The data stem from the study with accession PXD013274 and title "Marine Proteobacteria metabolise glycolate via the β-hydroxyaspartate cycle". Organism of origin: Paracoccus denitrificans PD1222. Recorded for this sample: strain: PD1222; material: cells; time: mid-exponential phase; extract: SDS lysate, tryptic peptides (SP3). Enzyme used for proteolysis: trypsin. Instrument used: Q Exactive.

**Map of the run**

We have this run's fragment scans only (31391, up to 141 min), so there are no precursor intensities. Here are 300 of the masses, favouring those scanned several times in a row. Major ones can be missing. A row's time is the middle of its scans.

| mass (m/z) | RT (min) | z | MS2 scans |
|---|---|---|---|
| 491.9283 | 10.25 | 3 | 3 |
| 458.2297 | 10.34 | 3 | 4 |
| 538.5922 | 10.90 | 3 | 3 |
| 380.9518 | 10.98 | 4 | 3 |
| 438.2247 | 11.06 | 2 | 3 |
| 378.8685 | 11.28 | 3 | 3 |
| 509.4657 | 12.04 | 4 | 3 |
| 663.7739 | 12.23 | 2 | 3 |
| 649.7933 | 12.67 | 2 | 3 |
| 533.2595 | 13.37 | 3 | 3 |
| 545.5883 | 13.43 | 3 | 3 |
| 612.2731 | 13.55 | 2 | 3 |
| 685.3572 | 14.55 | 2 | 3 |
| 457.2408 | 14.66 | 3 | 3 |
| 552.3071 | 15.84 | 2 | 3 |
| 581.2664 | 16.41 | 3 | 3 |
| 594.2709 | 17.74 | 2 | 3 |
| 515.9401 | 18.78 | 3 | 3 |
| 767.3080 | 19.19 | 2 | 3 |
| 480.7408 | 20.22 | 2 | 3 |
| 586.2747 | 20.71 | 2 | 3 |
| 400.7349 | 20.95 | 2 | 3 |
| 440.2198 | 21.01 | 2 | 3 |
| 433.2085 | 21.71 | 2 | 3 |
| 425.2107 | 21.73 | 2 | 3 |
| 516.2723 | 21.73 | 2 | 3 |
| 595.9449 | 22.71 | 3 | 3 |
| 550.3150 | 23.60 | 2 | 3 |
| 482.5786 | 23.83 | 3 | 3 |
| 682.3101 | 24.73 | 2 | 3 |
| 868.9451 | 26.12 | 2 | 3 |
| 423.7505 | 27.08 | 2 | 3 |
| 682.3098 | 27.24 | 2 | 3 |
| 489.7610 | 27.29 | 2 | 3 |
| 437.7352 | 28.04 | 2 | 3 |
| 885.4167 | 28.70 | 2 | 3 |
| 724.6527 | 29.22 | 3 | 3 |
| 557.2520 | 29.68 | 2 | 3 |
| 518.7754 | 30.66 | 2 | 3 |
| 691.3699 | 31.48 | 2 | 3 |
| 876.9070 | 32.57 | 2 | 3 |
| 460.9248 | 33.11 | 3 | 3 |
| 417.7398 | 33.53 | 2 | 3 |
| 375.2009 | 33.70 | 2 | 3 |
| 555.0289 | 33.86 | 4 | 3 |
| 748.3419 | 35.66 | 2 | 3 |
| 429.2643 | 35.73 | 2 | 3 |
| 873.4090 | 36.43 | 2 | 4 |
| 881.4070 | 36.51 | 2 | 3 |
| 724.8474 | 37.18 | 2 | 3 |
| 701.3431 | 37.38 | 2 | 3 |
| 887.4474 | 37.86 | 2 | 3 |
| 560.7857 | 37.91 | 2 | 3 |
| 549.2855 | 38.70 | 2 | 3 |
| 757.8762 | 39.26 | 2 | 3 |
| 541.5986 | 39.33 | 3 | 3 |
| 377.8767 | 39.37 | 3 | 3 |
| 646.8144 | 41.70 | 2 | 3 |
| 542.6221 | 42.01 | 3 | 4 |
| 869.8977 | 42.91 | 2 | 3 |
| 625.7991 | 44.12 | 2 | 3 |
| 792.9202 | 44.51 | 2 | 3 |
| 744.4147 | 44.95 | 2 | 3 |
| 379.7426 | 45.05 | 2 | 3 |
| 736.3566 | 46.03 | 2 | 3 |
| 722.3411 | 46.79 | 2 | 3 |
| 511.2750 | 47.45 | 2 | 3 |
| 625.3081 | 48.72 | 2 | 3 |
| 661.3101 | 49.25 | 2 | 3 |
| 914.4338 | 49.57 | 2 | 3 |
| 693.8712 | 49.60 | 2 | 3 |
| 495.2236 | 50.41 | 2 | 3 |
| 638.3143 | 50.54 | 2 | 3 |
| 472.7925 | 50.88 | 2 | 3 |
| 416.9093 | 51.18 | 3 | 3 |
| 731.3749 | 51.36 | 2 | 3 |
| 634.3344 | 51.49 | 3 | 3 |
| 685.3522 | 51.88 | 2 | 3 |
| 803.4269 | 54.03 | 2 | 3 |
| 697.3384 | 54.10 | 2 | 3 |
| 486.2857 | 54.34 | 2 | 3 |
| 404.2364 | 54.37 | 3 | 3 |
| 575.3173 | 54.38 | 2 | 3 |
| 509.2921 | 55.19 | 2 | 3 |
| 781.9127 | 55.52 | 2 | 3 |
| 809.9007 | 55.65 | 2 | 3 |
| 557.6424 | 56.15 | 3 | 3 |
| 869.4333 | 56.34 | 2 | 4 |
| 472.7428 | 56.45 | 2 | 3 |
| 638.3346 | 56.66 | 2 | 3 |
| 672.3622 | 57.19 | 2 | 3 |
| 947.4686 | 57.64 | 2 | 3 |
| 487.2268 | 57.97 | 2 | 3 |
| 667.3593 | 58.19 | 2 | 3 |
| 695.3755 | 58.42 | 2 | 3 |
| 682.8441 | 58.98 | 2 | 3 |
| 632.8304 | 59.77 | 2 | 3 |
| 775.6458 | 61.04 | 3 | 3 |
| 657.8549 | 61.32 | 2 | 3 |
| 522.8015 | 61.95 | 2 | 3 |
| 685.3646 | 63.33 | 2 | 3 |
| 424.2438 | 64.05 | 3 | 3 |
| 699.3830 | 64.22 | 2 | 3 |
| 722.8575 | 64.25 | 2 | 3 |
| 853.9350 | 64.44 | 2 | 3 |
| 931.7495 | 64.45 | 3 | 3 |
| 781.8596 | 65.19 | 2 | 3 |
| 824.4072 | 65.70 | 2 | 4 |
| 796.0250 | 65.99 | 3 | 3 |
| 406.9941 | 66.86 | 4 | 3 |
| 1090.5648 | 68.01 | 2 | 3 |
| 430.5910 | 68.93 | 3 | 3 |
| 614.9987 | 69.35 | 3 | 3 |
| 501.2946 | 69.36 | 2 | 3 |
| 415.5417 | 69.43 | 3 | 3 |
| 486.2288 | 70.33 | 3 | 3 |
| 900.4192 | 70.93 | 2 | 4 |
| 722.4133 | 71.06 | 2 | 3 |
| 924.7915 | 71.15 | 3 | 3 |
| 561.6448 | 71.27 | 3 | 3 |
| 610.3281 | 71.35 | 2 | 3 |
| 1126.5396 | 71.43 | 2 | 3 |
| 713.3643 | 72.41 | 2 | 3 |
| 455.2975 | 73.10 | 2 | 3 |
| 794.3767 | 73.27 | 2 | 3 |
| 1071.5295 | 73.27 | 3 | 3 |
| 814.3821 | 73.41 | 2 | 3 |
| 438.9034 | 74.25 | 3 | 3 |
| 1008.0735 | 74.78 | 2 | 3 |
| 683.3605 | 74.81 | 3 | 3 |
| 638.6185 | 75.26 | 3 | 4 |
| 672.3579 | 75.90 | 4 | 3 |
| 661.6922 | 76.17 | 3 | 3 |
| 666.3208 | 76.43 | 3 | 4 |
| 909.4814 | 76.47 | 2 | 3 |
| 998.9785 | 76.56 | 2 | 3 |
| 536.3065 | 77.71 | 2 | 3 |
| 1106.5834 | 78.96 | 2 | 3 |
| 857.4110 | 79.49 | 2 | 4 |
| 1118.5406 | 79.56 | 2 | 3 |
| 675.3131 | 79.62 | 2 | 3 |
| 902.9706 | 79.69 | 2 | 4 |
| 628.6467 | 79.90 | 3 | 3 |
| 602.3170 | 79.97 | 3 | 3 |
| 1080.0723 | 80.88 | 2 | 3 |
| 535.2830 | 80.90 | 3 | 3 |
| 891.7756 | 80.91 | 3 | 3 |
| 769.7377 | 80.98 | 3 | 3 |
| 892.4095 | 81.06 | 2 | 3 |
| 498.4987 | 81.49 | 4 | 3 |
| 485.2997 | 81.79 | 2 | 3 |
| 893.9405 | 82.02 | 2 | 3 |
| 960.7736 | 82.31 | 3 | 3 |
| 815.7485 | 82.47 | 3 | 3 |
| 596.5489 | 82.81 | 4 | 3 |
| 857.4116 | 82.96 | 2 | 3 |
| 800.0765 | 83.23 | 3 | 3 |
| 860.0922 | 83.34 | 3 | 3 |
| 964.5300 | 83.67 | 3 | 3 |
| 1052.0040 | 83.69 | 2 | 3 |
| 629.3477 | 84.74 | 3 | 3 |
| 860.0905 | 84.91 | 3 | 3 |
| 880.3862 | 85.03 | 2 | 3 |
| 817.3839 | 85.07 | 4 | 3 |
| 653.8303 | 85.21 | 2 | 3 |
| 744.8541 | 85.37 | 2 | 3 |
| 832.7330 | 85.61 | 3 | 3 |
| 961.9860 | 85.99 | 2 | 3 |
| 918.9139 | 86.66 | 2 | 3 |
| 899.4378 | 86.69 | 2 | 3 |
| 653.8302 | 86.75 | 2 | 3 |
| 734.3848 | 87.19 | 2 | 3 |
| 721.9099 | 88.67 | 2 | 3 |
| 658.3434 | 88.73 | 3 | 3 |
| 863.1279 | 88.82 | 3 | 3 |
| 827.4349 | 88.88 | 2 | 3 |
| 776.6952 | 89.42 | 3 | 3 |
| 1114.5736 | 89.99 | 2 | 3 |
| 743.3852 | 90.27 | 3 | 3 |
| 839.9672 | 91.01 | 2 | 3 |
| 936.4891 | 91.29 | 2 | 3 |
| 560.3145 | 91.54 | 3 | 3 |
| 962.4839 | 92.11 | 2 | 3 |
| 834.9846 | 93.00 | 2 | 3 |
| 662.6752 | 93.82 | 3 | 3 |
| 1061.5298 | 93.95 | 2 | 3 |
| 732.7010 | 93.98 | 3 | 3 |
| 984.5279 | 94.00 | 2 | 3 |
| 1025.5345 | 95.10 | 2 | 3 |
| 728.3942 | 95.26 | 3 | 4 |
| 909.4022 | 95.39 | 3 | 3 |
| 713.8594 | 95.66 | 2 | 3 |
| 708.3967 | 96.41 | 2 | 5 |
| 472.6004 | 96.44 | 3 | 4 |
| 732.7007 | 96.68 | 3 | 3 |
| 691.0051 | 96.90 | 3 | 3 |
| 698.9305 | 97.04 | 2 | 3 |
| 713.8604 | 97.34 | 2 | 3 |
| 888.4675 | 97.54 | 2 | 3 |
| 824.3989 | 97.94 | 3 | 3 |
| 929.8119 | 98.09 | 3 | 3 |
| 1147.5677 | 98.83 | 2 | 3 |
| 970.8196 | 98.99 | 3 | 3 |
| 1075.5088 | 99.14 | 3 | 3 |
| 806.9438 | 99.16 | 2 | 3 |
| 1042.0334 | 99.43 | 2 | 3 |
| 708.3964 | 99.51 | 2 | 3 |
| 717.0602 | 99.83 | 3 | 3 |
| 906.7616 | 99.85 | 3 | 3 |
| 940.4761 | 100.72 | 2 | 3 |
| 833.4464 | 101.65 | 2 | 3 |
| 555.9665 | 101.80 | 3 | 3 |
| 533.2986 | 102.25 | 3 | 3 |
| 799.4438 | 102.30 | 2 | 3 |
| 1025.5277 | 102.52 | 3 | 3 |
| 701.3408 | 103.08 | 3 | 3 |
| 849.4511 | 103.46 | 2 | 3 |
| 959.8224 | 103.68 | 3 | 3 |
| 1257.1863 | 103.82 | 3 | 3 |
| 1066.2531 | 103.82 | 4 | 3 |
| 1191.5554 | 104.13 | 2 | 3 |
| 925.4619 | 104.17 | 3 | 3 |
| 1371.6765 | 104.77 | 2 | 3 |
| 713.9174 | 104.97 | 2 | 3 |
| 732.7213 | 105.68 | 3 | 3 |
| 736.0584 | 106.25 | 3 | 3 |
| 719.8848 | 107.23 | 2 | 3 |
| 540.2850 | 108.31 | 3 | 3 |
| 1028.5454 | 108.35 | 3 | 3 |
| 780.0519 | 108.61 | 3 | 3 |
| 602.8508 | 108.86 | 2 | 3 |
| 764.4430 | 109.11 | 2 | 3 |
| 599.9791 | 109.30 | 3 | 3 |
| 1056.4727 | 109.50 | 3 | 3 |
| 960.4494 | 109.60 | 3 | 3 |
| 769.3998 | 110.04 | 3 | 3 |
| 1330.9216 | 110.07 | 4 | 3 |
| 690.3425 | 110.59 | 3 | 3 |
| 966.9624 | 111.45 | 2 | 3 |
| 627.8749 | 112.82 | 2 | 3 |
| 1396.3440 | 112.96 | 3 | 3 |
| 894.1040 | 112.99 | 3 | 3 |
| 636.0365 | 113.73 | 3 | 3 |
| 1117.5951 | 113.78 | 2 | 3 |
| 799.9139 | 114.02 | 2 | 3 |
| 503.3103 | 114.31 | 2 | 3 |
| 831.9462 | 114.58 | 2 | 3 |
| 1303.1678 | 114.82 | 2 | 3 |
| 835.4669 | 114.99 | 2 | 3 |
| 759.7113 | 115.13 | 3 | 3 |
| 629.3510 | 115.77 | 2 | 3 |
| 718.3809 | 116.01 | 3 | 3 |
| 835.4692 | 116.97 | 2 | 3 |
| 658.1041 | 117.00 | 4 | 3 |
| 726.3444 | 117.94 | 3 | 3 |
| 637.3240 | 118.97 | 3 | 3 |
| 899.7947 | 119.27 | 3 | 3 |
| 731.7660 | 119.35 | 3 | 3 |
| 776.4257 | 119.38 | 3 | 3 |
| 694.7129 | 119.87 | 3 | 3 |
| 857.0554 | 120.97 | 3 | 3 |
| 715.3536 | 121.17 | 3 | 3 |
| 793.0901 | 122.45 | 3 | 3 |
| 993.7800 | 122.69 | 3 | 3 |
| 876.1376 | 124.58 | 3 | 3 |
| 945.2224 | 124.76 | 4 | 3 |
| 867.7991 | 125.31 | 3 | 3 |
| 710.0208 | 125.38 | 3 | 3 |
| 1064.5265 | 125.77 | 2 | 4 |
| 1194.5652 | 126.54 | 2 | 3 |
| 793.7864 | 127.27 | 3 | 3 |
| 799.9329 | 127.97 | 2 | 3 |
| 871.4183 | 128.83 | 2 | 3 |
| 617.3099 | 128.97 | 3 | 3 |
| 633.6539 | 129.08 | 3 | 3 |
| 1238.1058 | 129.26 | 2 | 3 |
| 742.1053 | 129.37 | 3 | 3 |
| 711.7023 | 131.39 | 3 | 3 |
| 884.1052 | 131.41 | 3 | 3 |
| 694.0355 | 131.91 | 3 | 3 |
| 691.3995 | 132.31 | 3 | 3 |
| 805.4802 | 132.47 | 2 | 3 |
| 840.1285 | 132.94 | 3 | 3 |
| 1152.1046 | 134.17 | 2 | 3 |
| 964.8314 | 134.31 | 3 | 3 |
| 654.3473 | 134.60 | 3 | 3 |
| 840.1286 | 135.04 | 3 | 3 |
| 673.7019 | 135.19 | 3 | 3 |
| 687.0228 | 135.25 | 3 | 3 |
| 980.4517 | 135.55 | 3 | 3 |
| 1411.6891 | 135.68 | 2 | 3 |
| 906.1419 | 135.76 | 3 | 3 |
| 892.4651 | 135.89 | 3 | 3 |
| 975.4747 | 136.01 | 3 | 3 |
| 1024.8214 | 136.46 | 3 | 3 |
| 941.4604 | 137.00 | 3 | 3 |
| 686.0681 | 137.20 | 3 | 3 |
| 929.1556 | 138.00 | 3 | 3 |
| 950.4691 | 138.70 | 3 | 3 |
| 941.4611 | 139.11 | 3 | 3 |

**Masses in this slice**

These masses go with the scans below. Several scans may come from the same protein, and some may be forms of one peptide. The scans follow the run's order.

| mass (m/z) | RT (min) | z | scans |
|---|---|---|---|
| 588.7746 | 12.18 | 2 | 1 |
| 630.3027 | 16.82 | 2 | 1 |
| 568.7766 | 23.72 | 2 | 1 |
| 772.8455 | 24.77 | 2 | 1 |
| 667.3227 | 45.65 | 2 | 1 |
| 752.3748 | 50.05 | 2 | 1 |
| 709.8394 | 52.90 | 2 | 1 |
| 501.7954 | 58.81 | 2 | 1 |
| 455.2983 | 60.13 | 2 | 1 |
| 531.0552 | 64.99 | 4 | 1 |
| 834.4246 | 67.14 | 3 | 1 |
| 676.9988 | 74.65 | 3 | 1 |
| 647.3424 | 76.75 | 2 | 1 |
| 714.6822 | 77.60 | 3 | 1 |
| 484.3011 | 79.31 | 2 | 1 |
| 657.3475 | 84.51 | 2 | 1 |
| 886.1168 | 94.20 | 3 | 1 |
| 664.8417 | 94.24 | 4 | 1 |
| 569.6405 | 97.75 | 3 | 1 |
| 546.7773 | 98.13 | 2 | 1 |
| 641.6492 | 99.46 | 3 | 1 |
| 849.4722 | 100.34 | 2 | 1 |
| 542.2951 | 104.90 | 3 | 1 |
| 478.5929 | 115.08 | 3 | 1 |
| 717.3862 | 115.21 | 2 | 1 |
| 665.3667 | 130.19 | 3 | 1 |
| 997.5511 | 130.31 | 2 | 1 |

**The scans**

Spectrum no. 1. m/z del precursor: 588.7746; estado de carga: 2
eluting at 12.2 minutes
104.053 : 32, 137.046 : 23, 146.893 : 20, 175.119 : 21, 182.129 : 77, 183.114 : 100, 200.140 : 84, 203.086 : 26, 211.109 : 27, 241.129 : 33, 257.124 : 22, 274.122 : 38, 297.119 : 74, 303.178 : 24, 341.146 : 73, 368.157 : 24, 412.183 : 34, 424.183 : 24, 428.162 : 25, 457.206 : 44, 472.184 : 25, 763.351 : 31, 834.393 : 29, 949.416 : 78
Likeliest peptide: QVDASNMQQR
P(correct): 95%
Labelled peaks:
104.053 → imm M
175.119 → y1
200.140 → a2
211.109 → b2-NH3
303.178 → y2
763.351 → y6
834.393 → y7
949.416 → y8

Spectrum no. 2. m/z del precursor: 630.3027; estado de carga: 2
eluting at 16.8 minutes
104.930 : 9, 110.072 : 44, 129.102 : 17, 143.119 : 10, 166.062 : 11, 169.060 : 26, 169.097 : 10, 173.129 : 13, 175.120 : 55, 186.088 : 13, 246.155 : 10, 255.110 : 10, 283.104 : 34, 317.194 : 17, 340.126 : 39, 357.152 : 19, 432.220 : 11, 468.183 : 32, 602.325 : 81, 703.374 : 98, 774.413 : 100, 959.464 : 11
Likeliest peptide: EGGGGQATGLDAAR
P(correct): 99%
Labelled peaks:
169.060 → b2-H2O
175.120 → y1
186.088 → internal GQ
246.155 → y2
283.104 → b4-H2O
317.194 → y3
340.126 → b5-H2O
432.220 → y4
468.183 → b6-H2O
602.325 → y6
703.374 → y7
774.413 → y8

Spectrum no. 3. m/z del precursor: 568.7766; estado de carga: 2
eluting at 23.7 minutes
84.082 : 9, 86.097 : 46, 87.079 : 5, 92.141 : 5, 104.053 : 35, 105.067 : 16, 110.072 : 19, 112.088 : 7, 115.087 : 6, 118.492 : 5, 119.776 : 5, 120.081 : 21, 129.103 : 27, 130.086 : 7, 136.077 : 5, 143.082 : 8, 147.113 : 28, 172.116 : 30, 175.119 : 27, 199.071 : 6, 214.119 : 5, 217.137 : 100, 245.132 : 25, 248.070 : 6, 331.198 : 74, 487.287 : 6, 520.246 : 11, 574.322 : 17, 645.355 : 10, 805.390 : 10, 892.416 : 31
Likeliest peptide: MLSC[Carbamidomethyl]ASGVPSK
P(correct): 99%
Labelled peaks:
84.082 → imm K-NH3
86.097 → imm L/I
104.053 → imm M
129.103 → y1-H2O
130.086 → y1-NH3
147.113 → y1
217.137 → a2
245.132 → b2
248.070 → internal SC[Carbamidomethyl]
331.198 → y3
487.287 → y5
574.322 → y6
645.355 → y7
805.390 → y8
892.416 → y9

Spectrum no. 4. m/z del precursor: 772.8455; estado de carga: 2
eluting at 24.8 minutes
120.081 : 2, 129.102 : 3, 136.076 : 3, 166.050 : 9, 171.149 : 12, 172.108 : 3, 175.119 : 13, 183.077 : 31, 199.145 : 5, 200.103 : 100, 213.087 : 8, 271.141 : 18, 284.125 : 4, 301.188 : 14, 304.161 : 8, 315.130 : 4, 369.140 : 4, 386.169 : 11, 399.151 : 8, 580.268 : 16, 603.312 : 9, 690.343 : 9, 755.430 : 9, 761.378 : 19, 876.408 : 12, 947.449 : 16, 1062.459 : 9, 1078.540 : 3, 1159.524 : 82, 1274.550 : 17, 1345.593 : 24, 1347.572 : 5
Likeliest peptide: AQADPDADASGLEER
P(correct): 99%
Labelled peaks:
172.108 → a2
175.119 → y1
183.077 → b2-NH3
200.103 → b2
213.087 → internal DP
271.141 → b3
284.125 → internal ADP
304.161 → y2
315.130 → internal QAD
369.140 → b4-NH3
386.169 → b4
399.151 → internal ADPD
580.268 → y11++
603.312 → y5
690.343 → y6
761.378 → y7
876.408 → y8
947.449 → y9
1159.524 → y11
1274.550 → y12
1345.593 → y13

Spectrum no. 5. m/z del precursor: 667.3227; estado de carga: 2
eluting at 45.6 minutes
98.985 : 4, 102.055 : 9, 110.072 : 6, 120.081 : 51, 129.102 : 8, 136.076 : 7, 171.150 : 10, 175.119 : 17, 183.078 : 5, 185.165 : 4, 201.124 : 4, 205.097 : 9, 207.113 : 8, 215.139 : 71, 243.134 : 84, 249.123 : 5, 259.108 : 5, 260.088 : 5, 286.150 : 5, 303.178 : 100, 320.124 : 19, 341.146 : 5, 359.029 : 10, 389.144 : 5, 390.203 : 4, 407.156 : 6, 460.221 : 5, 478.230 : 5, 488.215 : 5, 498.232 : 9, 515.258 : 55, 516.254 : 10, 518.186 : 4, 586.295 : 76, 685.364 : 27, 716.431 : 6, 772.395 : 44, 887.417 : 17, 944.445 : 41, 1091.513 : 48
Likeliest peptide: LEFGDSVAPDQR
P(correct): 99%
Labelled peaks:
102.055 → imm E
120.081 → imm F
175.119 → y1
205.097 → internal FG
215.139 → a2
243.134 → b2
260.088 → internal GDS
286.150 → y2-NH3
303.178 → y2
320.124 → internal FGD
341.146 → internal PDQ
390.203 → b3
407.156 → internal FGDS
498.232 → y4-NH3
515.258 → y4
586.295 → y5
685.364 → y6
772.395 → y7
887.417 → y8
944.445 → y9
1091.513 → y10

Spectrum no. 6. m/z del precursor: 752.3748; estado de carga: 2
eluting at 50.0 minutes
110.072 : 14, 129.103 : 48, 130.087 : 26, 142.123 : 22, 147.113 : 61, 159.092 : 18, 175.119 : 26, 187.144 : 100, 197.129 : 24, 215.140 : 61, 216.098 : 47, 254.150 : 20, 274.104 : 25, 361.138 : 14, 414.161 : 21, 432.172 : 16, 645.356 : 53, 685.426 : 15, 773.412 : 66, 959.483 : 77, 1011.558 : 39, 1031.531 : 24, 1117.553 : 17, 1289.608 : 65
Likeliest peptide: ITGDSAWQNAEAIK
P(correct): 90%
Labelled peaks:
129.103 → y1-H2O
130.087 → y1-NH3
147.113 → y1
159.092 → imm W
187.144 → a2
197.129 → b2-H2O
215.140 → b2
254.150 → b3-H2O
274.104 → internal TGD
645.356 → y6
773.412 → y7
959.483 → y8
1117.553 → y10
1289.608 → y12

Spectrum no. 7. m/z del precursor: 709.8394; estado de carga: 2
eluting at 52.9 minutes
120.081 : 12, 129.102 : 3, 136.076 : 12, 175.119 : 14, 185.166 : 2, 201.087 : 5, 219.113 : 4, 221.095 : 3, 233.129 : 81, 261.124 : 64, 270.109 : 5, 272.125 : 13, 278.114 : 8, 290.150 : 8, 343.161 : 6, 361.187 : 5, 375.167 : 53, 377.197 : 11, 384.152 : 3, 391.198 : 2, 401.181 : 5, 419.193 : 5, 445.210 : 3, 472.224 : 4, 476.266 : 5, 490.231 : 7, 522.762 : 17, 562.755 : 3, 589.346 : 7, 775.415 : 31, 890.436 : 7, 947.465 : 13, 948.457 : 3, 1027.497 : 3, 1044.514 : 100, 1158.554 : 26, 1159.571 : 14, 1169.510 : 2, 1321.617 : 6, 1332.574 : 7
Likeliest peptide: PYNPGDGELVAMR
P(correct): 90%
Labelled peaks:
136.076 → imm Y
175.119 → y1
233.129 → a2
261.124 → b2
270.109 → internal PGD
278.114 → internal YN
375.167 → b3
377.197 → y3
384.152 → internal NPGD
472.224 → b4
476.266 → y4
522.762 → y10++
589.346 → y5
775.415 → y7
890.436 → y8
947.465 → y9
1027.497 → y10-NH3
1044.514 → y10
1158.554 → y11
1321.617 → y12

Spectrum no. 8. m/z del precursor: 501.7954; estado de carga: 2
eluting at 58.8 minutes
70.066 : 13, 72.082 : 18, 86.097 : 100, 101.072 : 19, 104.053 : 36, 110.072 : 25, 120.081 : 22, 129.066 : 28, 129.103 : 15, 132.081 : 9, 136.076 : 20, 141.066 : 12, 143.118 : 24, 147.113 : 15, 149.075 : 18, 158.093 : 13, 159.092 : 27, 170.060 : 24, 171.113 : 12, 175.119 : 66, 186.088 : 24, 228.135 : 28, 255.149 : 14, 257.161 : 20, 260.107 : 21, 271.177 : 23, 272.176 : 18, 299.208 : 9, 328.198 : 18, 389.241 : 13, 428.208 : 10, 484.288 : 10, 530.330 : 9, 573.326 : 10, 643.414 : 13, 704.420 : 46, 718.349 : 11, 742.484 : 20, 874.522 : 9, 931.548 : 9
Likeliest peptide: AGGLTTILEK
P(correct): 99%
Labelled peaks:
86.097 → imm L/I
101.072 → a2
129.066 → b2
129.103 → y1-H2O
147.113 → y1
158.093 → a3
186.088 → b3
228.135 → internal GGL
389.241 → y3
704.420 → y6
874.522 → y8
931.548 → y9

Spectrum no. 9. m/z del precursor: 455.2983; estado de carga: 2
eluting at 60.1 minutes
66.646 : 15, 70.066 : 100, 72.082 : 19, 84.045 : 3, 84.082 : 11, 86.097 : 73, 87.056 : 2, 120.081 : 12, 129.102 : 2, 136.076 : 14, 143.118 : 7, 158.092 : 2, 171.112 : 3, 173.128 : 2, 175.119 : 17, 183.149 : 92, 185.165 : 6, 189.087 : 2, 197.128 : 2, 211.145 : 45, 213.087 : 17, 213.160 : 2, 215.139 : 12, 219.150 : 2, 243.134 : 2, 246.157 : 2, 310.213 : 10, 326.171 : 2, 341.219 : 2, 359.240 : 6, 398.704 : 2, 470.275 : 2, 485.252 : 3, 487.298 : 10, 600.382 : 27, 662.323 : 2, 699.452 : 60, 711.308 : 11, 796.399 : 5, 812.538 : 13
Likeliest peptide: PIVLQIAR
P(correct): 99%
Labelled peaks:
70.066 → imm P
72.082 → imm V
84.045 → imm Q-NH3
86.097 → imm L/I
158.092 → y1-NH3
175.119 → y1
183.149 → a2
185.165 → internal IV-CO
211.145 → b2
213.160 → internal IV
246.157 → y2
310.213 → b3
341.219 → internal VLQ
359.240 → y3
470.275 → y4-NH3
487.298 → y4
600.382 → y5
699.452 → y6
812.538 → y7

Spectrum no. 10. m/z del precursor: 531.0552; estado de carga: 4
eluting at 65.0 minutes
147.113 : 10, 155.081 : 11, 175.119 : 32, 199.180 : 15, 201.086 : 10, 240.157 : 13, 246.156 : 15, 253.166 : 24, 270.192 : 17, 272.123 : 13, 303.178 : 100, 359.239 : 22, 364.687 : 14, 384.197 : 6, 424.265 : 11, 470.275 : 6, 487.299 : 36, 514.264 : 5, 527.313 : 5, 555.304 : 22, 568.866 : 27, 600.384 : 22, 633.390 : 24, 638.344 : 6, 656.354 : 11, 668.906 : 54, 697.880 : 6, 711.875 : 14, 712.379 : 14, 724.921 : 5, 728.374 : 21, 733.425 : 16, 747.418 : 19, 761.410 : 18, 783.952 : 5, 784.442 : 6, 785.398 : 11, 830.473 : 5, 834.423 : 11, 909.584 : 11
Compared with scan 9, this peptide measures about 1211.61 Da heavier. Shared peaks include that scan's y1, y2, y3, y4 and y5.
Likeliest peptide: LRPGMTEAEARPIVLQIAR
P(correct): 99%
Labelled peaks:
155.081 → internal PG
175.119 → y1
201.086 → internal EA
246.156 → y2
253.166 → b2-NH3
270.192 → b2
272.123 → internal AEA
359.239 → y3
384.197 → b7-H2O++
424.265 → b4
470.275 → y4-NH3
487.299 → y4
527.313 → a5
555.304 → b5
568.866 → y10++
600.384 → y5
633.390 → y11++
638.344 → b6-H2O
656.354 → b6
668.906 → y12++
711.875 → b13++
712.379 → b13++ iso1
724.921 → y13-NH3++
733.425 → y13++
761.410 → b14++
783.952 → y14++
785.398 → b7
909.584 → y8

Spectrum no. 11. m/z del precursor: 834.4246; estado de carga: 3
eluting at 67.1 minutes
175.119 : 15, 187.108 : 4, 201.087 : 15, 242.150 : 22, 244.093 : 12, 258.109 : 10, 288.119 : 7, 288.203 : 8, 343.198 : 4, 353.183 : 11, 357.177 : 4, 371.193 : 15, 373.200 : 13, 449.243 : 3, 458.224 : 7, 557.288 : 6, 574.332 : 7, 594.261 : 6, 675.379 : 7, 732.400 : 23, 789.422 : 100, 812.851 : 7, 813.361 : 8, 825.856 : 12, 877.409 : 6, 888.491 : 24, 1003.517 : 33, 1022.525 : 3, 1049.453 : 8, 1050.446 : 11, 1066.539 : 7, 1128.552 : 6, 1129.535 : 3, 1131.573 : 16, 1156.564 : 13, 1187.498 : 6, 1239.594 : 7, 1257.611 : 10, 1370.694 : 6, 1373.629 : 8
Likeliest peptide: GLAESPTLHSYTIQDVGGTTNAIR
P(correct): 99%
Labelled peaks:
175.119 → y1
201.087 → internal AE
242.150 → b3
244.093 → internal QD
288.119 → internal AES
288.203 → y2
343.198 → a4
353.183 → b4-H2O
357.177 → internal IQD
371.193 → b4
458.224 → b5
557.288 → y11-H2O++
574.332 → y5
675.379 → y6
732.400 → y7
789.422 → y8
888.491 → y9
1003.517 → y10
1022.525 → y19++
1131.573 → y11
1156.564 → b11
1239.594 → b12-H2O
1257.611 → b12
1370.694 → b13

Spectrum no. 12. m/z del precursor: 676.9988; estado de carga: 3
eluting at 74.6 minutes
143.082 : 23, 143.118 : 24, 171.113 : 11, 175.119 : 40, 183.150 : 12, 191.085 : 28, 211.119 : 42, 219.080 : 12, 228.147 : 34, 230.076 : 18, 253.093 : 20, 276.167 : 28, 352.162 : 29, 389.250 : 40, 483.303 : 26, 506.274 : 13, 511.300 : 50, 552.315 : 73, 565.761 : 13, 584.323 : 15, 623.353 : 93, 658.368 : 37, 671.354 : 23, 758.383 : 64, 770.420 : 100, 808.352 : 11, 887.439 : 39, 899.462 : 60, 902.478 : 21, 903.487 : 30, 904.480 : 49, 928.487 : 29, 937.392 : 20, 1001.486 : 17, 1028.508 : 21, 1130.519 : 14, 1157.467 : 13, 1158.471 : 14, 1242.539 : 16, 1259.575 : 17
Likeliest peptide: ARPSVFNDNEEFAYLTR
P(correct): 99%
Labelled peaks:
175.119 → y1
211.119 → b2-NH3
228.147 → b2
230.076 → internal ND
276.167 → y2
389.250 → y3
483.303 → a5
511.300 → b5
552.315 → y4
565.761 → b10++
623.353 → y5
658.368 → b6
770.420 → y6
887.439 → b8
899.462 → y7
1001.486 → b9
1028.508 → y8
1130.519 → b10
1242.539 → b11-NH3
1259.575 → b11

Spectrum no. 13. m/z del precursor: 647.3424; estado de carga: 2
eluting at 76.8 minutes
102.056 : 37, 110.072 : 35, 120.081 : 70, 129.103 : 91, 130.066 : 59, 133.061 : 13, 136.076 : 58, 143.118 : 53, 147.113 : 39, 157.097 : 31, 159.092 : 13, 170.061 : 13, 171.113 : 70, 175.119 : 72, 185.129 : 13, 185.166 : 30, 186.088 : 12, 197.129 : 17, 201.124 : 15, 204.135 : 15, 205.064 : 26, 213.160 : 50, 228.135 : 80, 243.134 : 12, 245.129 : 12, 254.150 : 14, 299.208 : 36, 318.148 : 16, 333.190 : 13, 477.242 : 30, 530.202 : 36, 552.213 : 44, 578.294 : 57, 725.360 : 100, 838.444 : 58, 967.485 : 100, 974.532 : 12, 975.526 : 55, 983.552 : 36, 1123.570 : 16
Likeliest peptide: GLGVELFTGSTGR
P(correct): 99%
Labelled peaks:
102.056 → imm E
120.081 → imm F
129.103 → internal GV-CO
143.118 → a2
157.097 → internal GV
171.113 → b2
175.119 → y1
228.135 → b3
243.134 → internal EL
333.190 → y3
477.242 → y5
578.294 → y6
725.360 → y7
838.444 → y8
967.485 → y9
1123.570 → y11

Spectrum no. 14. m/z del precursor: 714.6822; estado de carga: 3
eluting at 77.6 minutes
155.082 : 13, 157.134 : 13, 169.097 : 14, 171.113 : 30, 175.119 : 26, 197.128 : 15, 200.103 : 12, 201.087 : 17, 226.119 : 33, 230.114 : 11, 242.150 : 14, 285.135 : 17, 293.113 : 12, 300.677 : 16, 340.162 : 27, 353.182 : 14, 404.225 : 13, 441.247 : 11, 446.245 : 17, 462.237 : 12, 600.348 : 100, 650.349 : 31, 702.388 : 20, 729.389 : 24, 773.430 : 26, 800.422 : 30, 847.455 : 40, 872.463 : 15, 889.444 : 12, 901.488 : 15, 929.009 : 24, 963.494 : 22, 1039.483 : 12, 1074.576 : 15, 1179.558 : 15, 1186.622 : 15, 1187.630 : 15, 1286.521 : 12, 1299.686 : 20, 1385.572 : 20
Likeliest peptide: AGTTNLTEVYEYAEPVTQR
P(correct): 90%
Labelled peaks:
175.119 → y1
230.114 → b3
300.677 → y5++
404.225 → y3
600.348 → y5
729.389 → y6
800.422 → y7
963.494 → y8
1179.558 → b11
Likely co-fragmented peptide: VAQAAVASAEAAEAQASQALQR/3 at m/z 714.37, with b2 171.113, b5 441.247, y6 702.388, y7 773.430, y8 901.488

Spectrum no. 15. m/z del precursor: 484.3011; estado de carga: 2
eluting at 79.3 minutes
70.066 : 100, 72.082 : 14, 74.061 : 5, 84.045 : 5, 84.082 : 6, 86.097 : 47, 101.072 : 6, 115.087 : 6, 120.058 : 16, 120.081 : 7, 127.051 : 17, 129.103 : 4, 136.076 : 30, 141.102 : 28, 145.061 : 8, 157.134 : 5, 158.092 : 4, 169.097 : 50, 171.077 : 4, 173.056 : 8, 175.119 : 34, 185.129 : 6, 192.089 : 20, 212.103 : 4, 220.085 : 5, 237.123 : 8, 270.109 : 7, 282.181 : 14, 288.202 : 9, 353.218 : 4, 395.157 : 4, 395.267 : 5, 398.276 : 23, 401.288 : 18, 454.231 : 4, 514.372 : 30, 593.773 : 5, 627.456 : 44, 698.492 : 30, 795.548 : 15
Likeliest peptide: GDPALLLIR
P(correct): 99%
Labelled peaks:
70.066 → imm P
86.097 → imm L/I
141.102 → internal PA-CO
145.061 → a2
157.134 → internal AL-CO
158.092 → y1-NH3
169.097 → internal PA
173.056 → b2
175.119 → y1
185.129 → internal AL
270.109 → b3
282.181 → internal PAL
288.202 → y2
395.267 → internal PALL
398.276 → y7++
401.288 → y3
454.231 → b5
514.372 → y4
627.456 → y5
698.492 → y6
795.548 → y7

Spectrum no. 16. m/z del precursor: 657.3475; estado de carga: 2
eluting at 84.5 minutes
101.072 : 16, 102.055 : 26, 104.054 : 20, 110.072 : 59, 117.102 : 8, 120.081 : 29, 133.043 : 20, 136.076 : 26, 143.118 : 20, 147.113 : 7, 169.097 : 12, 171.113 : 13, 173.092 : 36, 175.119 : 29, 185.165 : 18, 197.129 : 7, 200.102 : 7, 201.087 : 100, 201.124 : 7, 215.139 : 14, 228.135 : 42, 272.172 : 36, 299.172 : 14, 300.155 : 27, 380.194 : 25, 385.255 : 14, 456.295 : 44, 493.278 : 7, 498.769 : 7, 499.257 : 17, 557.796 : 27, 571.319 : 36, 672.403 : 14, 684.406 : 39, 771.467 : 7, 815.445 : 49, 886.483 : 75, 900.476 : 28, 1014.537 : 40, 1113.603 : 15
Likeliest peptide: AEVQAMLDALPR
P(correct): 99%
Labelled peaks:
101.072 → imm Q
102.055 → imm E
104.054 → imm M
173.092 → a2
175.119 → y1
200.102 → internal QA
201.087 → b2
228.135 → internal VQ
272.172 → y2
299.172 → internal VQA
300.155 → b3
385.255 → y3
456.295 → y4
498.769 → y9-H2O++
499.257 → b5
571.319 → y5
684.406 → y6
815.445 → y7
886.483 → y8
1014.537 → y9
1113.603 → y10

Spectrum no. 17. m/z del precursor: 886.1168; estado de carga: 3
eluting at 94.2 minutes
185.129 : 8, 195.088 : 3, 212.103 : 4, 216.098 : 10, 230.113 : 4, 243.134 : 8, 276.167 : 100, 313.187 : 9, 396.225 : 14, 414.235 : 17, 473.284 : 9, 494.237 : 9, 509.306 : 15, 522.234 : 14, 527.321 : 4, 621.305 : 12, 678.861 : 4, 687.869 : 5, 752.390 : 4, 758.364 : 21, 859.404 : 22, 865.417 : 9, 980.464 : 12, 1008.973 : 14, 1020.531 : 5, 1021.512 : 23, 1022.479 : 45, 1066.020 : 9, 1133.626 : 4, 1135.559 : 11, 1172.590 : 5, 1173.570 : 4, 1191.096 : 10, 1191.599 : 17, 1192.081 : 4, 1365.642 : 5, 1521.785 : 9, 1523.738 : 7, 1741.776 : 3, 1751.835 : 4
Likeliest peptide: AIQTLLGHADLGTTEIYTHVMDTR
P(correct): 99%
Labelled peaks:
185.129 → b2
195.088 → internal GH
212.103 → internal QT-H2O
230.113 → internal QT
243.134 → internal EI
276.167 → y2
313.187 → b3
396.225 → b4-H2O
414.235 → b4
509.306 → b5-H2O
522.234 → y4
527.321 → b5
621.305 → y5
687.869 → b14-H2O++
752.390 → b15-H2O++
758.364 → y6
859.404 → y7
980.464 → y17++
1008.973 → y18++
1020.531 → b10
1022.479 → y8
1133.626 → b11
1135.559 → y9
1172.590 → y21++
1191.096 → b22++
1191.599 → b22++ iso1
1365.642 → y11
1521.785 → b15
1523.738 → y13
1751.835 → y15

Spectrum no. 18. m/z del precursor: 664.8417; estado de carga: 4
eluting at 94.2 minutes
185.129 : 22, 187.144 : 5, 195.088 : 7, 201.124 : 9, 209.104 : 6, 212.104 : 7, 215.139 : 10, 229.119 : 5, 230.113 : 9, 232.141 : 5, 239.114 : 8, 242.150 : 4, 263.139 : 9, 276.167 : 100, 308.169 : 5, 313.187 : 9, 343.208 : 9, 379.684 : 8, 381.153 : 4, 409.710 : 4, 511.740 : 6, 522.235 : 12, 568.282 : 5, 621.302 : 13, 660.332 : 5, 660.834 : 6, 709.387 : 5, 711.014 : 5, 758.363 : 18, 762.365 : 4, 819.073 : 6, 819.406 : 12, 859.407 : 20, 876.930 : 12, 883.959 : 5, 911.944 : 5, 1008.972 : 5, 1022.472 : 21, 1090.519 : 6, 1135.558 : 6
Same neutral mass as scan 17, at another charge and at about the same time. The peaks in common include that scan's y2, y4, y5, y6, y7, y8, y9 and y18++.
Likeliest peptide: AIQTLLGHADLGTTEIYTHVMDTR
P(correct): 99%
Labelled peaks:
185.129 → b2
187.144 → internal TL-CO
195.088 → internal GH
201.124 → internal DL-CO
209.104 → internal HA
212.104 → internal QT-H2O
215.139 → internal TL
229.119 → internal DL
230.113 → internal QT
239.114 → internal TH
242.150 → internal IQ
276.167 → y2
313.187 → b3
379.684 → y6++
381.153 → internal GHAD
511.740 → y8++
522.235 → y4
568.282 → y9++
621.302 → y5
660.332 → parent-H2O++++
758.363 → y6
762.365 → y13++
859.407 → y7
911.944 → y16++
1008.972 → y18++
1022.472 → y8
1135.558 → y9

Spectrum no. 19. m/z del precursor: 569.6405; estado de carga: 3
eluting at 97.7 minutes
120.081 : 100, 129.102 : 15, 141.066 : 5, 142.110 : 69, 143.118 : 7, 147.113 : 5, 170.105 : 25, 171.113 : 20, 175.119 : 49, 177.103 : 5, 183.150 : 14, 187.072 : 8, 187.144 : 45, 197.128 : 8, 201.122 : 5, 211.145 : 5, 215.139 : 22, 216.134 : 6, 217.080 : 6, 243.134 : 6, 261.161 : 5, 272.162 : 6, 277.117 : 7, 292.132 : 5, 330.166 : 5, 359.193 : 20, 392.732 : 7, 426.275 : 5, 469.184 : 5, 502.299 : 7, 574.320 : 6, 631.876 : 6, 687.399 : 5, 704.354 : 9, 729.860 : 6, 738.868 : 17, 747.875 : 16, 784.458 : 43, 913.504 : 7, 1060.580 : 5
Likeliest peptide: LGFSELFEPLSKPDK
P(correct): 99%
Labelled peaks:
120.081 → imm F
129.102 → y1-H2O
143.118 → a2
147.113 → y1
171.113 → b2
292.132 → internal GFS
330.166 → internal SEL
359.193 → y3
392.732 → y7++
574.320 → y5
687.399 → y6
784.458 → y7
913.504 → y8

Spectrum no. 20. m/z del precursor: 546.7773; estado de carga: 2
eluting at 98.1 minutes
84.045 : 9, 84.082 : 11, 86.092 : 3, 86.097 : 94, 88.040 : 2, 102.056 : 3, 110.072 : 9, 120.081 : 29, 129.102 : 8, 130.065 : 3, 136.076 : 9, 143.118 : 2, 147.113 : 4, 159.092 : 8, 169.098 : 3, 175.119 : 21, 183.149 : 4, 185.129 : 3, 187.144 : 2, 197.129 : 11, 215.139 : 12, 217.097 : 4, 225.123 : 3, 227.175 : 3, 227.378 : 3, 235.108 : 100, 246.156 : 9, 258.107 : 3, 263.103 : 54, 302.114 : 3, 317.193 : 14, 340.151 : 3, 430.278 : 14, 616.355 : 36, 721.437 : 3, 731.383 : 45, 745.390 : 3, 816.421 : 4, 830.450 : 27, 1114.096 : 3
Likeliest peptide: DFVDWLAAR
P(correct): 99%
Labelled peaks:
86.097 → imm L/I
88.040 → a1
120.081 → imm F
159.092 → imm W
175.119 → y1
185.129 → internal LA
235.108 → a2
246.156 → y2
263.103 → b2
302.114 → internal DW
317.193 → y3
430.278 → y4
616.355 → y5
731.383 → y6
830.450 → y7

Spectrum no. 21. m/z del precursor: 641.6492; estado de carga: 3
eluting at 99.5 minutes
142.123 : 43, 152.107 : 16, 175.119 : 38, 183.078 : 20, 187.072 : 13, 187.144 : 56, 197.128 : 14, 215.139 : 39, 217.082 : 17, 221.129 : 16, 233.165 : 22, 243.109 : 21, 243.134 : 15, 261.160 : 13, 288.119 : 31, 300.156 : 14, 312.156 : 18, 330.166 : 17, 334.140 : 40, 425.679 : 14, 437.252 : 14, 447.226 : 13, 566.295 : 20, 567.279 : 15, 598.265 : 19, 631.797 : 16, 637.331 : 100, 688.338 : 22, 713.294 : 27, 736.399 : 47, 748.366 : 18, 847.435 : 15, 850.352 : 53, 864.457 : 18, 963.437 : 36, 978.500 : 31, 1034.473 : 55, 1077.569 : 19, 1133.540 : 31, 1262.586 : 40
Likeliest peptide: LTDAFIEVALHDEYMR
P(correct): 99%
Labelled peaks:
175.119 → y1
187.072 → internal DA
187.144 → a2
197.128 → b2-H2O
215.139 → b2
217.082 → internal TD
233.165 → internal FI-CO
243.134 → internal IE
261.160 → internal FI
288.119 → internal TDA
300.156 → internal EVA
312.156 → b3-H2O
330.166 → b3
334.140 → internal DAF
425.679 → y6++
447.226 → internal DAFI
567.279 → y9++
598.265 → y4
631.797 → y10++
688.338 → y11++
713.294 → y5
850.352 → y6
963.437 → y7
1034.473 → y8
1133.540 → y9
1262.586 → y10
Likely co-fragmented peptide: FTSVQNAVVNQVAEYVR/3 at m/z 642.00, with y3 437.252, y4 566.295, y5 637.331, y6 736.399, b7 748.366, b8 847.435, y7 864.457, y8 978.500, y9 1077.569

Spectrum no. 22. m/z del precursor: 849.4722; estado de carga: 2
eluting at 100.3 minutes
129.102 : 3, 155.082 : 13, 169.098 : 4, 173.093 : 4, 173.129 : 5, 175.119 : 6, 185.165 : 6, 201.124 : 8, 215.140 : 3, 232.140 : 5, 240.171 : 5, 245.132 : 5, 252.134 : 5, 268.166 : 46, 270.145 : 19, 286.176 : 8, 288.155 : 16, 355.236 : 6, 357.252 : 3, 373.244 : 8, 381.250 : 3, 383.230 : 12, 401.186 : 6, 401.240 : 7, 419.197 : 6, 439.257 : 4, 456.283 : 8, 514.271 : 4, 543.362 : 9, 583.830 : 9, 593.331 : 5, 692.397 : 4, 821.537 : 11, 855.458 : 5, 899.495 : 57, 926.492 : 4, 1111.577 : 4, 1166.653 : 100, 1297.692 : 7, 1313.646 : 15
Likeliest peptide: LSSLMPGIPSGDIAALR
P(correct): 90%
Labelled peaks:
155.082 → internal PG
173.129 → a2
175.119 → y1
201.124 → b2
245.132 → internal LM
268.166 → internal PGI
270.145 → b3-H2O
288.155 → b3
373.244 → a4
383.230 → b4-H2O
401.240 → b4
419.197 → internal SSLM
514.271 → b5-H2O
543.362 → y5
583.830 → y12++
899.495 → y9
1166.653 → y12
1297.692 → y13
Likely co-fragmented peptide: ATLVSDANAYVFEVAK/2 at m/z 849.44, with b2 173.093, b3 286.176, y5 593.331, y6 692.397, y7 855.458, y10 1111.577, y12 1313.646

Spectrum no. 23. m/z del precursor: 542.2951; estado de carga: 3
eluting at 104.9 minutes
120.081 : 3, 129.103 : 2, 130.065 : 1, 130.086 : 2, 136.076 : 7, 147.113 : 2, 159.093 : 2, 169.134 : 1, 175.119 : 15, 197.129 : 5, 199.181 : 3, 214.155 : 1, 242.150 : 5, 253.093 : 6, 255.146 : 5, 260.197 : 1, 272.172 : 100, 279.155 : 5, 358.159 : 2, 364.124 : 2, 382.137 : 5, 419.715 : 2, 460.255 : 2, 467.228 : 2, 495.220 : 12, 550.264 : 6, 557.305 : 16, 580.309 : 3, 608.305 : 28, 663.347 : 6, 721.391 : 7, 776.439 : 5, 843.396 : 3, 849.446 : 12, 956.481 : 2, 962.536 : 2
Likeliest peptide: HDELLLQILYDPR
P(correct): 99%
Labelled peaks:
136.076 → imm Y
175.119 → y1
214.155 → internal LQ-CO
242.150 → internal LQ
253.093 → b2
255.146 → y2-NH3
272.172 → y2
358.159 → internal DEL
364.124 → b3-H2O
382.137 → b3
467.228 → a4
495.220 → b4
550.264 → y4
580.309 → a5
608.305 → b5
663.347 → y5
721.391 → b6
776.439 → y6
849.446 → b7
962.536 → b8

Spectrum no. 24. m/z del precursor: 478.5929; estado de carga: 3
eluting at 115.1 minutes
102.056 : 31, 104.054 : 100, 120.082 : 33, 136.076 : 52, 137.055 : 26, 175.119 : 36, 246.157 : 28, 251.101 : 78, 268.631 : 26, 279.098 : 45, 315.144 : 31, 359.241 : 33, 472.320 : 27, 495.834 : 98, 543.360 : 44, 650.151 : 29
Likeliest peptide: DYLAGIEEALIAR
P(correct): 99%
Labelled peaks:
102.056 → imm E
136.076 → imm Y
175.119 → y1
246.157 → y2
251.101 → a2
279.098 → b2
359.241 → y3
472.320 → y4
543.360 → y5

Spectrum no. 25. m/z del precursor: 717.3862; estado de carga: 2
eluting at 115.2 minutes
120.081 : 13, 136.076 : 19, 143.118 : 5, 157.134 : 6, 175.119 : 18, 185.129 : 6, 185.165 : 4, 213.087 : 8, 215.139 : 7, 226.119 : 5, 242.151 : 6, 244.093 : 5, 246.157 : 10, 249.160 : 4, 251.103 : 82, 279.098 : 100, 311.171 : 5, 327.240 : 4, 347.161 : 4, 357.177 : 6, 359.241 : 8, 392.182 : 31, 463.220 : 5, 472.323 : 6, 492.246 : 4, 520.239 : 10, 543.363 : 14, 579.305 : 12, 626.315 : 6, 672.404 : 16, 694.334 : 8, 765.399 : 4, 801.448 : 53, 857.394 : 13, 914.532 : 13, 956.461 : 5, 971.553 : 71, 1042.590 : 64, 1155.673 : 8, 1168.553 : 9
The same neutral mass as scan 24, in a different charge state and at about the same time. Recurring here: scan 24's b2, y1, y2, y3, y4 and y5.
Likeliest peptide: DYLAGIEEALIAR
P(correct): 99%
Labelled peaks:
136.076 → imm Y
157.134 → internal LA-CO
175.119 → y1
185.129 → internal LA
242.151 → internal LAG
246.157 → y2
251.103 → a2
279.098 → b2
359.241 → y3
392.182 → b3
463.220 → b4
472.323 → y4
492.246 → a5
520.239 → b5
543.363 → y5
672.404 → y6
801.448 → y7
914.532 → y8
971.553 → y9
1042.590 → y10
1155.673 → y11

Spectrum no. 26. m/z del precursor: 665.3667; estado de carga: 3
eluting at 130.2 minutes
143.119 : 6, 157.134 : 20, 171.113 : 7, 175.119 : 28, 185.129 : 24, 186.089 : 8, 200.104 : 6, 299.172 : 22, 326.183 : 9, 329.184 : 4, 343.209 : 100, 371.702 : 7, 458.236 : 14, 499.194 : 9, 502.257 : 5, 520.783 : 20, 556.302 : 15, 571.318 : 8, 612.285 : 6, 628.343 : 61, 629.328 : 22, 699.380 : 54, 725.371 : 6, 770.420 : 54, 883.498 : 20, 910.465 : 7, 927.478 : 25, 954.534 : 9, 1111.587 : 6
Likeliest peptide: QAMNALLGQLALAAGIDPAR
P(correct): 99%
Labelled peaks:
143.119 → internal LG-CO
157.134 → internal AL-CO
171.113 → internal LG
175.119 → y1
185.129 → internal AL
186.089 → internal NA
200.104 → b2
299.172 → internal NAL
326.183 → y3-NH3
343.209 → y3
458.236 → y4
499.194 → b5-NH3
571.318 → y5
612.285 → b6-NH3
628.343 → y6
699.380 → y7
725.371 → b7-NH3
770.420 → y8
883.498 → y9
927.478 → b9
954.534 → y10
1111.587 → b11

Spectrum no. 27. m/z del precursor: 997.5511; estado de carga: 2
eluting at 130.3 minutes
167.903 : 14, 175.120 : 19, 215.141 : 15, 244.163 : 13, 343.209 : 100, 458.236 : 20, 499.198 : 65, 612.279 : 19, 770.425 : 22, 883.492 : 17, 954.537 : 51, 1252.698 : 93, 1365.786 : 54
The same neutral mass as scan 26, at another charge and at about the same time. Recurring here: that scan's y1, y3, y4, y9 and y10.
Likeliest peptide: QAMNALLGQLALAAGIDPAR
P(correct): 90%
Labelled peaks:
175.120 → y1
343.209 → y3
458.236 → y4
499.198 → b5-NH3
612.279 → b6-NH3
883.492 → y9
954.537 → y10
1252.698 → y13
1365.786 → y14

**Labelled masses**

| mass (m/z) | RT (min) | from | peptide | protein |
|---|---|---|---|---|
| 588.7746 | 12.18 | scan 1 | QVDASNMQQR | Cytochrome c oxidase, cbb3-type, subunit II (A1B350) |
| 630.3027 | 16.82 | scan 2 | EGGGGQATGLDAAR | DNA 3'-5' helicase II (A1B1Z5) |
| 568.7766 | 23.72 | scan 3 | MLSC[Carbamidomethyl]ASGVPSK | Galactarate dehydratase (A1BBU4) |
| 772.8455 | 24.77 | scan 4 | AQADPDADASGLEER | Cytochrome c oxidase, cbb3-type, subunit II (A1B350) |
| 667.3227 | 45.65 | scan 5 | LEFGDSVAPDQR | DUF2927 domain-containing protein (A1B690) |
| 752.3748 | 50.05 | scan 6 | ITGDSAWQNAEAIK | DNA 3'-5' helicase II (A1B1Z5) |
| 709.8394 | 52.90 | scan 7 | PYNPGDGELVAMR | - |
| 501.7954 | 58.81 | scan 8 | AGGLTTILEK | Galactarate dehydratase (A1BBU4) |
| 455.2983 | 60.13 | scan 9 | PIVLQIAR | DUF2927 domain-containing protein (A1B690) |
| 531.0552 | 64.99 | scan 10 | LRPGMTEAEARPIVLQIAR | DUF2927 domain-containing protein (A1B690) |
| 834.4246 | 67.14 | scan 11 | GLAESPTLHSYTIQDVGGTTNAIR | Galactarate dehydratase (A1BBU4) |
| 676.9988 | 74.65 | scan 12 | ARPSVFNDNEEFAYLTR | DUF2927 domain-containing protein (A1B690) |
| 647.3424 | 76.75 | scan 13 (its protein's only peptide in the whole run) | GLGVELFTGSTGR | HI0933 family protein (A1B5Q8) (rests on one peptide) |
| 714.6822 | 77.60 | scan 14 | AGTTNLTEVYEYAEPVTQR | Galactarate dehydratase (A1BBU4) |
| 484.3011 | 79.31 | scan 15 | GDPALLLIR | xerC |
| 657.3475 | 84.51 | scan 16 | AEVQAMLDALPR | xerC |
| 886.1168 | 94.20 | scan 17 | AIQTLLGHADLGTTEIYTHVMDTR | xerC |
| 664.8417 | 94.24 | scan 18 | AIQTLLGHADLGTTEIYTHVMDTR | xerC |
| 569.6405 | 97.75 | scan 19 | LGFSELFEPLSKPDK | DNA 3'-5' helicase II (A1B1Z5) |
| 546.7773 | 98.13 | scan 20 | DFVDWLAAR | xerC |
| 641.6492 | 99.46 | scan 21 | LTDAFIEVALHDEYMR | DUF2927 domain-containing protein (A1B690) |
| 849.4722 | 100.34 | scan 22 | LSSLMPGIPSGDIAALR | DUF2927 domain-containing protein (A1B690) |
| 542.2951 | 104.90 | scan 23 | HDELLLQILYDPR | DUF2927 domain-containing protein (A1B690) |
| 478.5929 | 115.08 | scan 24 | DYLAGIEEALIAR | DUF2927 domain-containing protein (A1B690) |
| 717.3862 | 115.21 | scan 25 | DYLAGIEEALIAR | DUF2927 domain-containing protein (A1B690) |
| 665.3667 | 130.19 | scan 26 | QAMNALLGQLALAAGIDPAR | xerC |
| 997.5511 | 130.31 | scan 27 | QAMNALLGQLALAAGIDPAR | xerC |

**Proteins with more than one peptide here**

- Scans 1 and 4: 2 peptides of Cytochrome c oxidase, cbb3-type, subunit II (Pden_1847, A1B350). These scans cover residues 150-159 and 184-198 of its 241 residues.
- Scans 2, 6 and 19: 3 peptides of DNA 3'-5' helicase II (Pden_1438, A1B1Z5). These scans cover residues 326-339, 352-366 and 419-432 of its 650 residues.
- Scans 3, 8, 11 and 14: 4 peptides of Galactarate dehydratase (Pden_4928, A1BBU4). These scans cover residues 218-241, 358-367, 375-393 and 478-488 of its 508 residues.
- Scans 5, 9, 10, 12, 21, 22, 23, 24 and 25: 8 peptides of DUF2927 domain-containing protein (Pden_2950, A1B690). These scans cover residues 85-97, 115-130, 155-166, 214-230 and 288-336 of its 343 residues.
- Scans 15, 16, 17, 18, 20, 26 and 27: 5 peptides of Tyrosine recombinase XerC (xerC, A1B1J0). These scans cover residues 39-47, 120-131, 169-177, 237-256 and 279-302 of its 323 residues.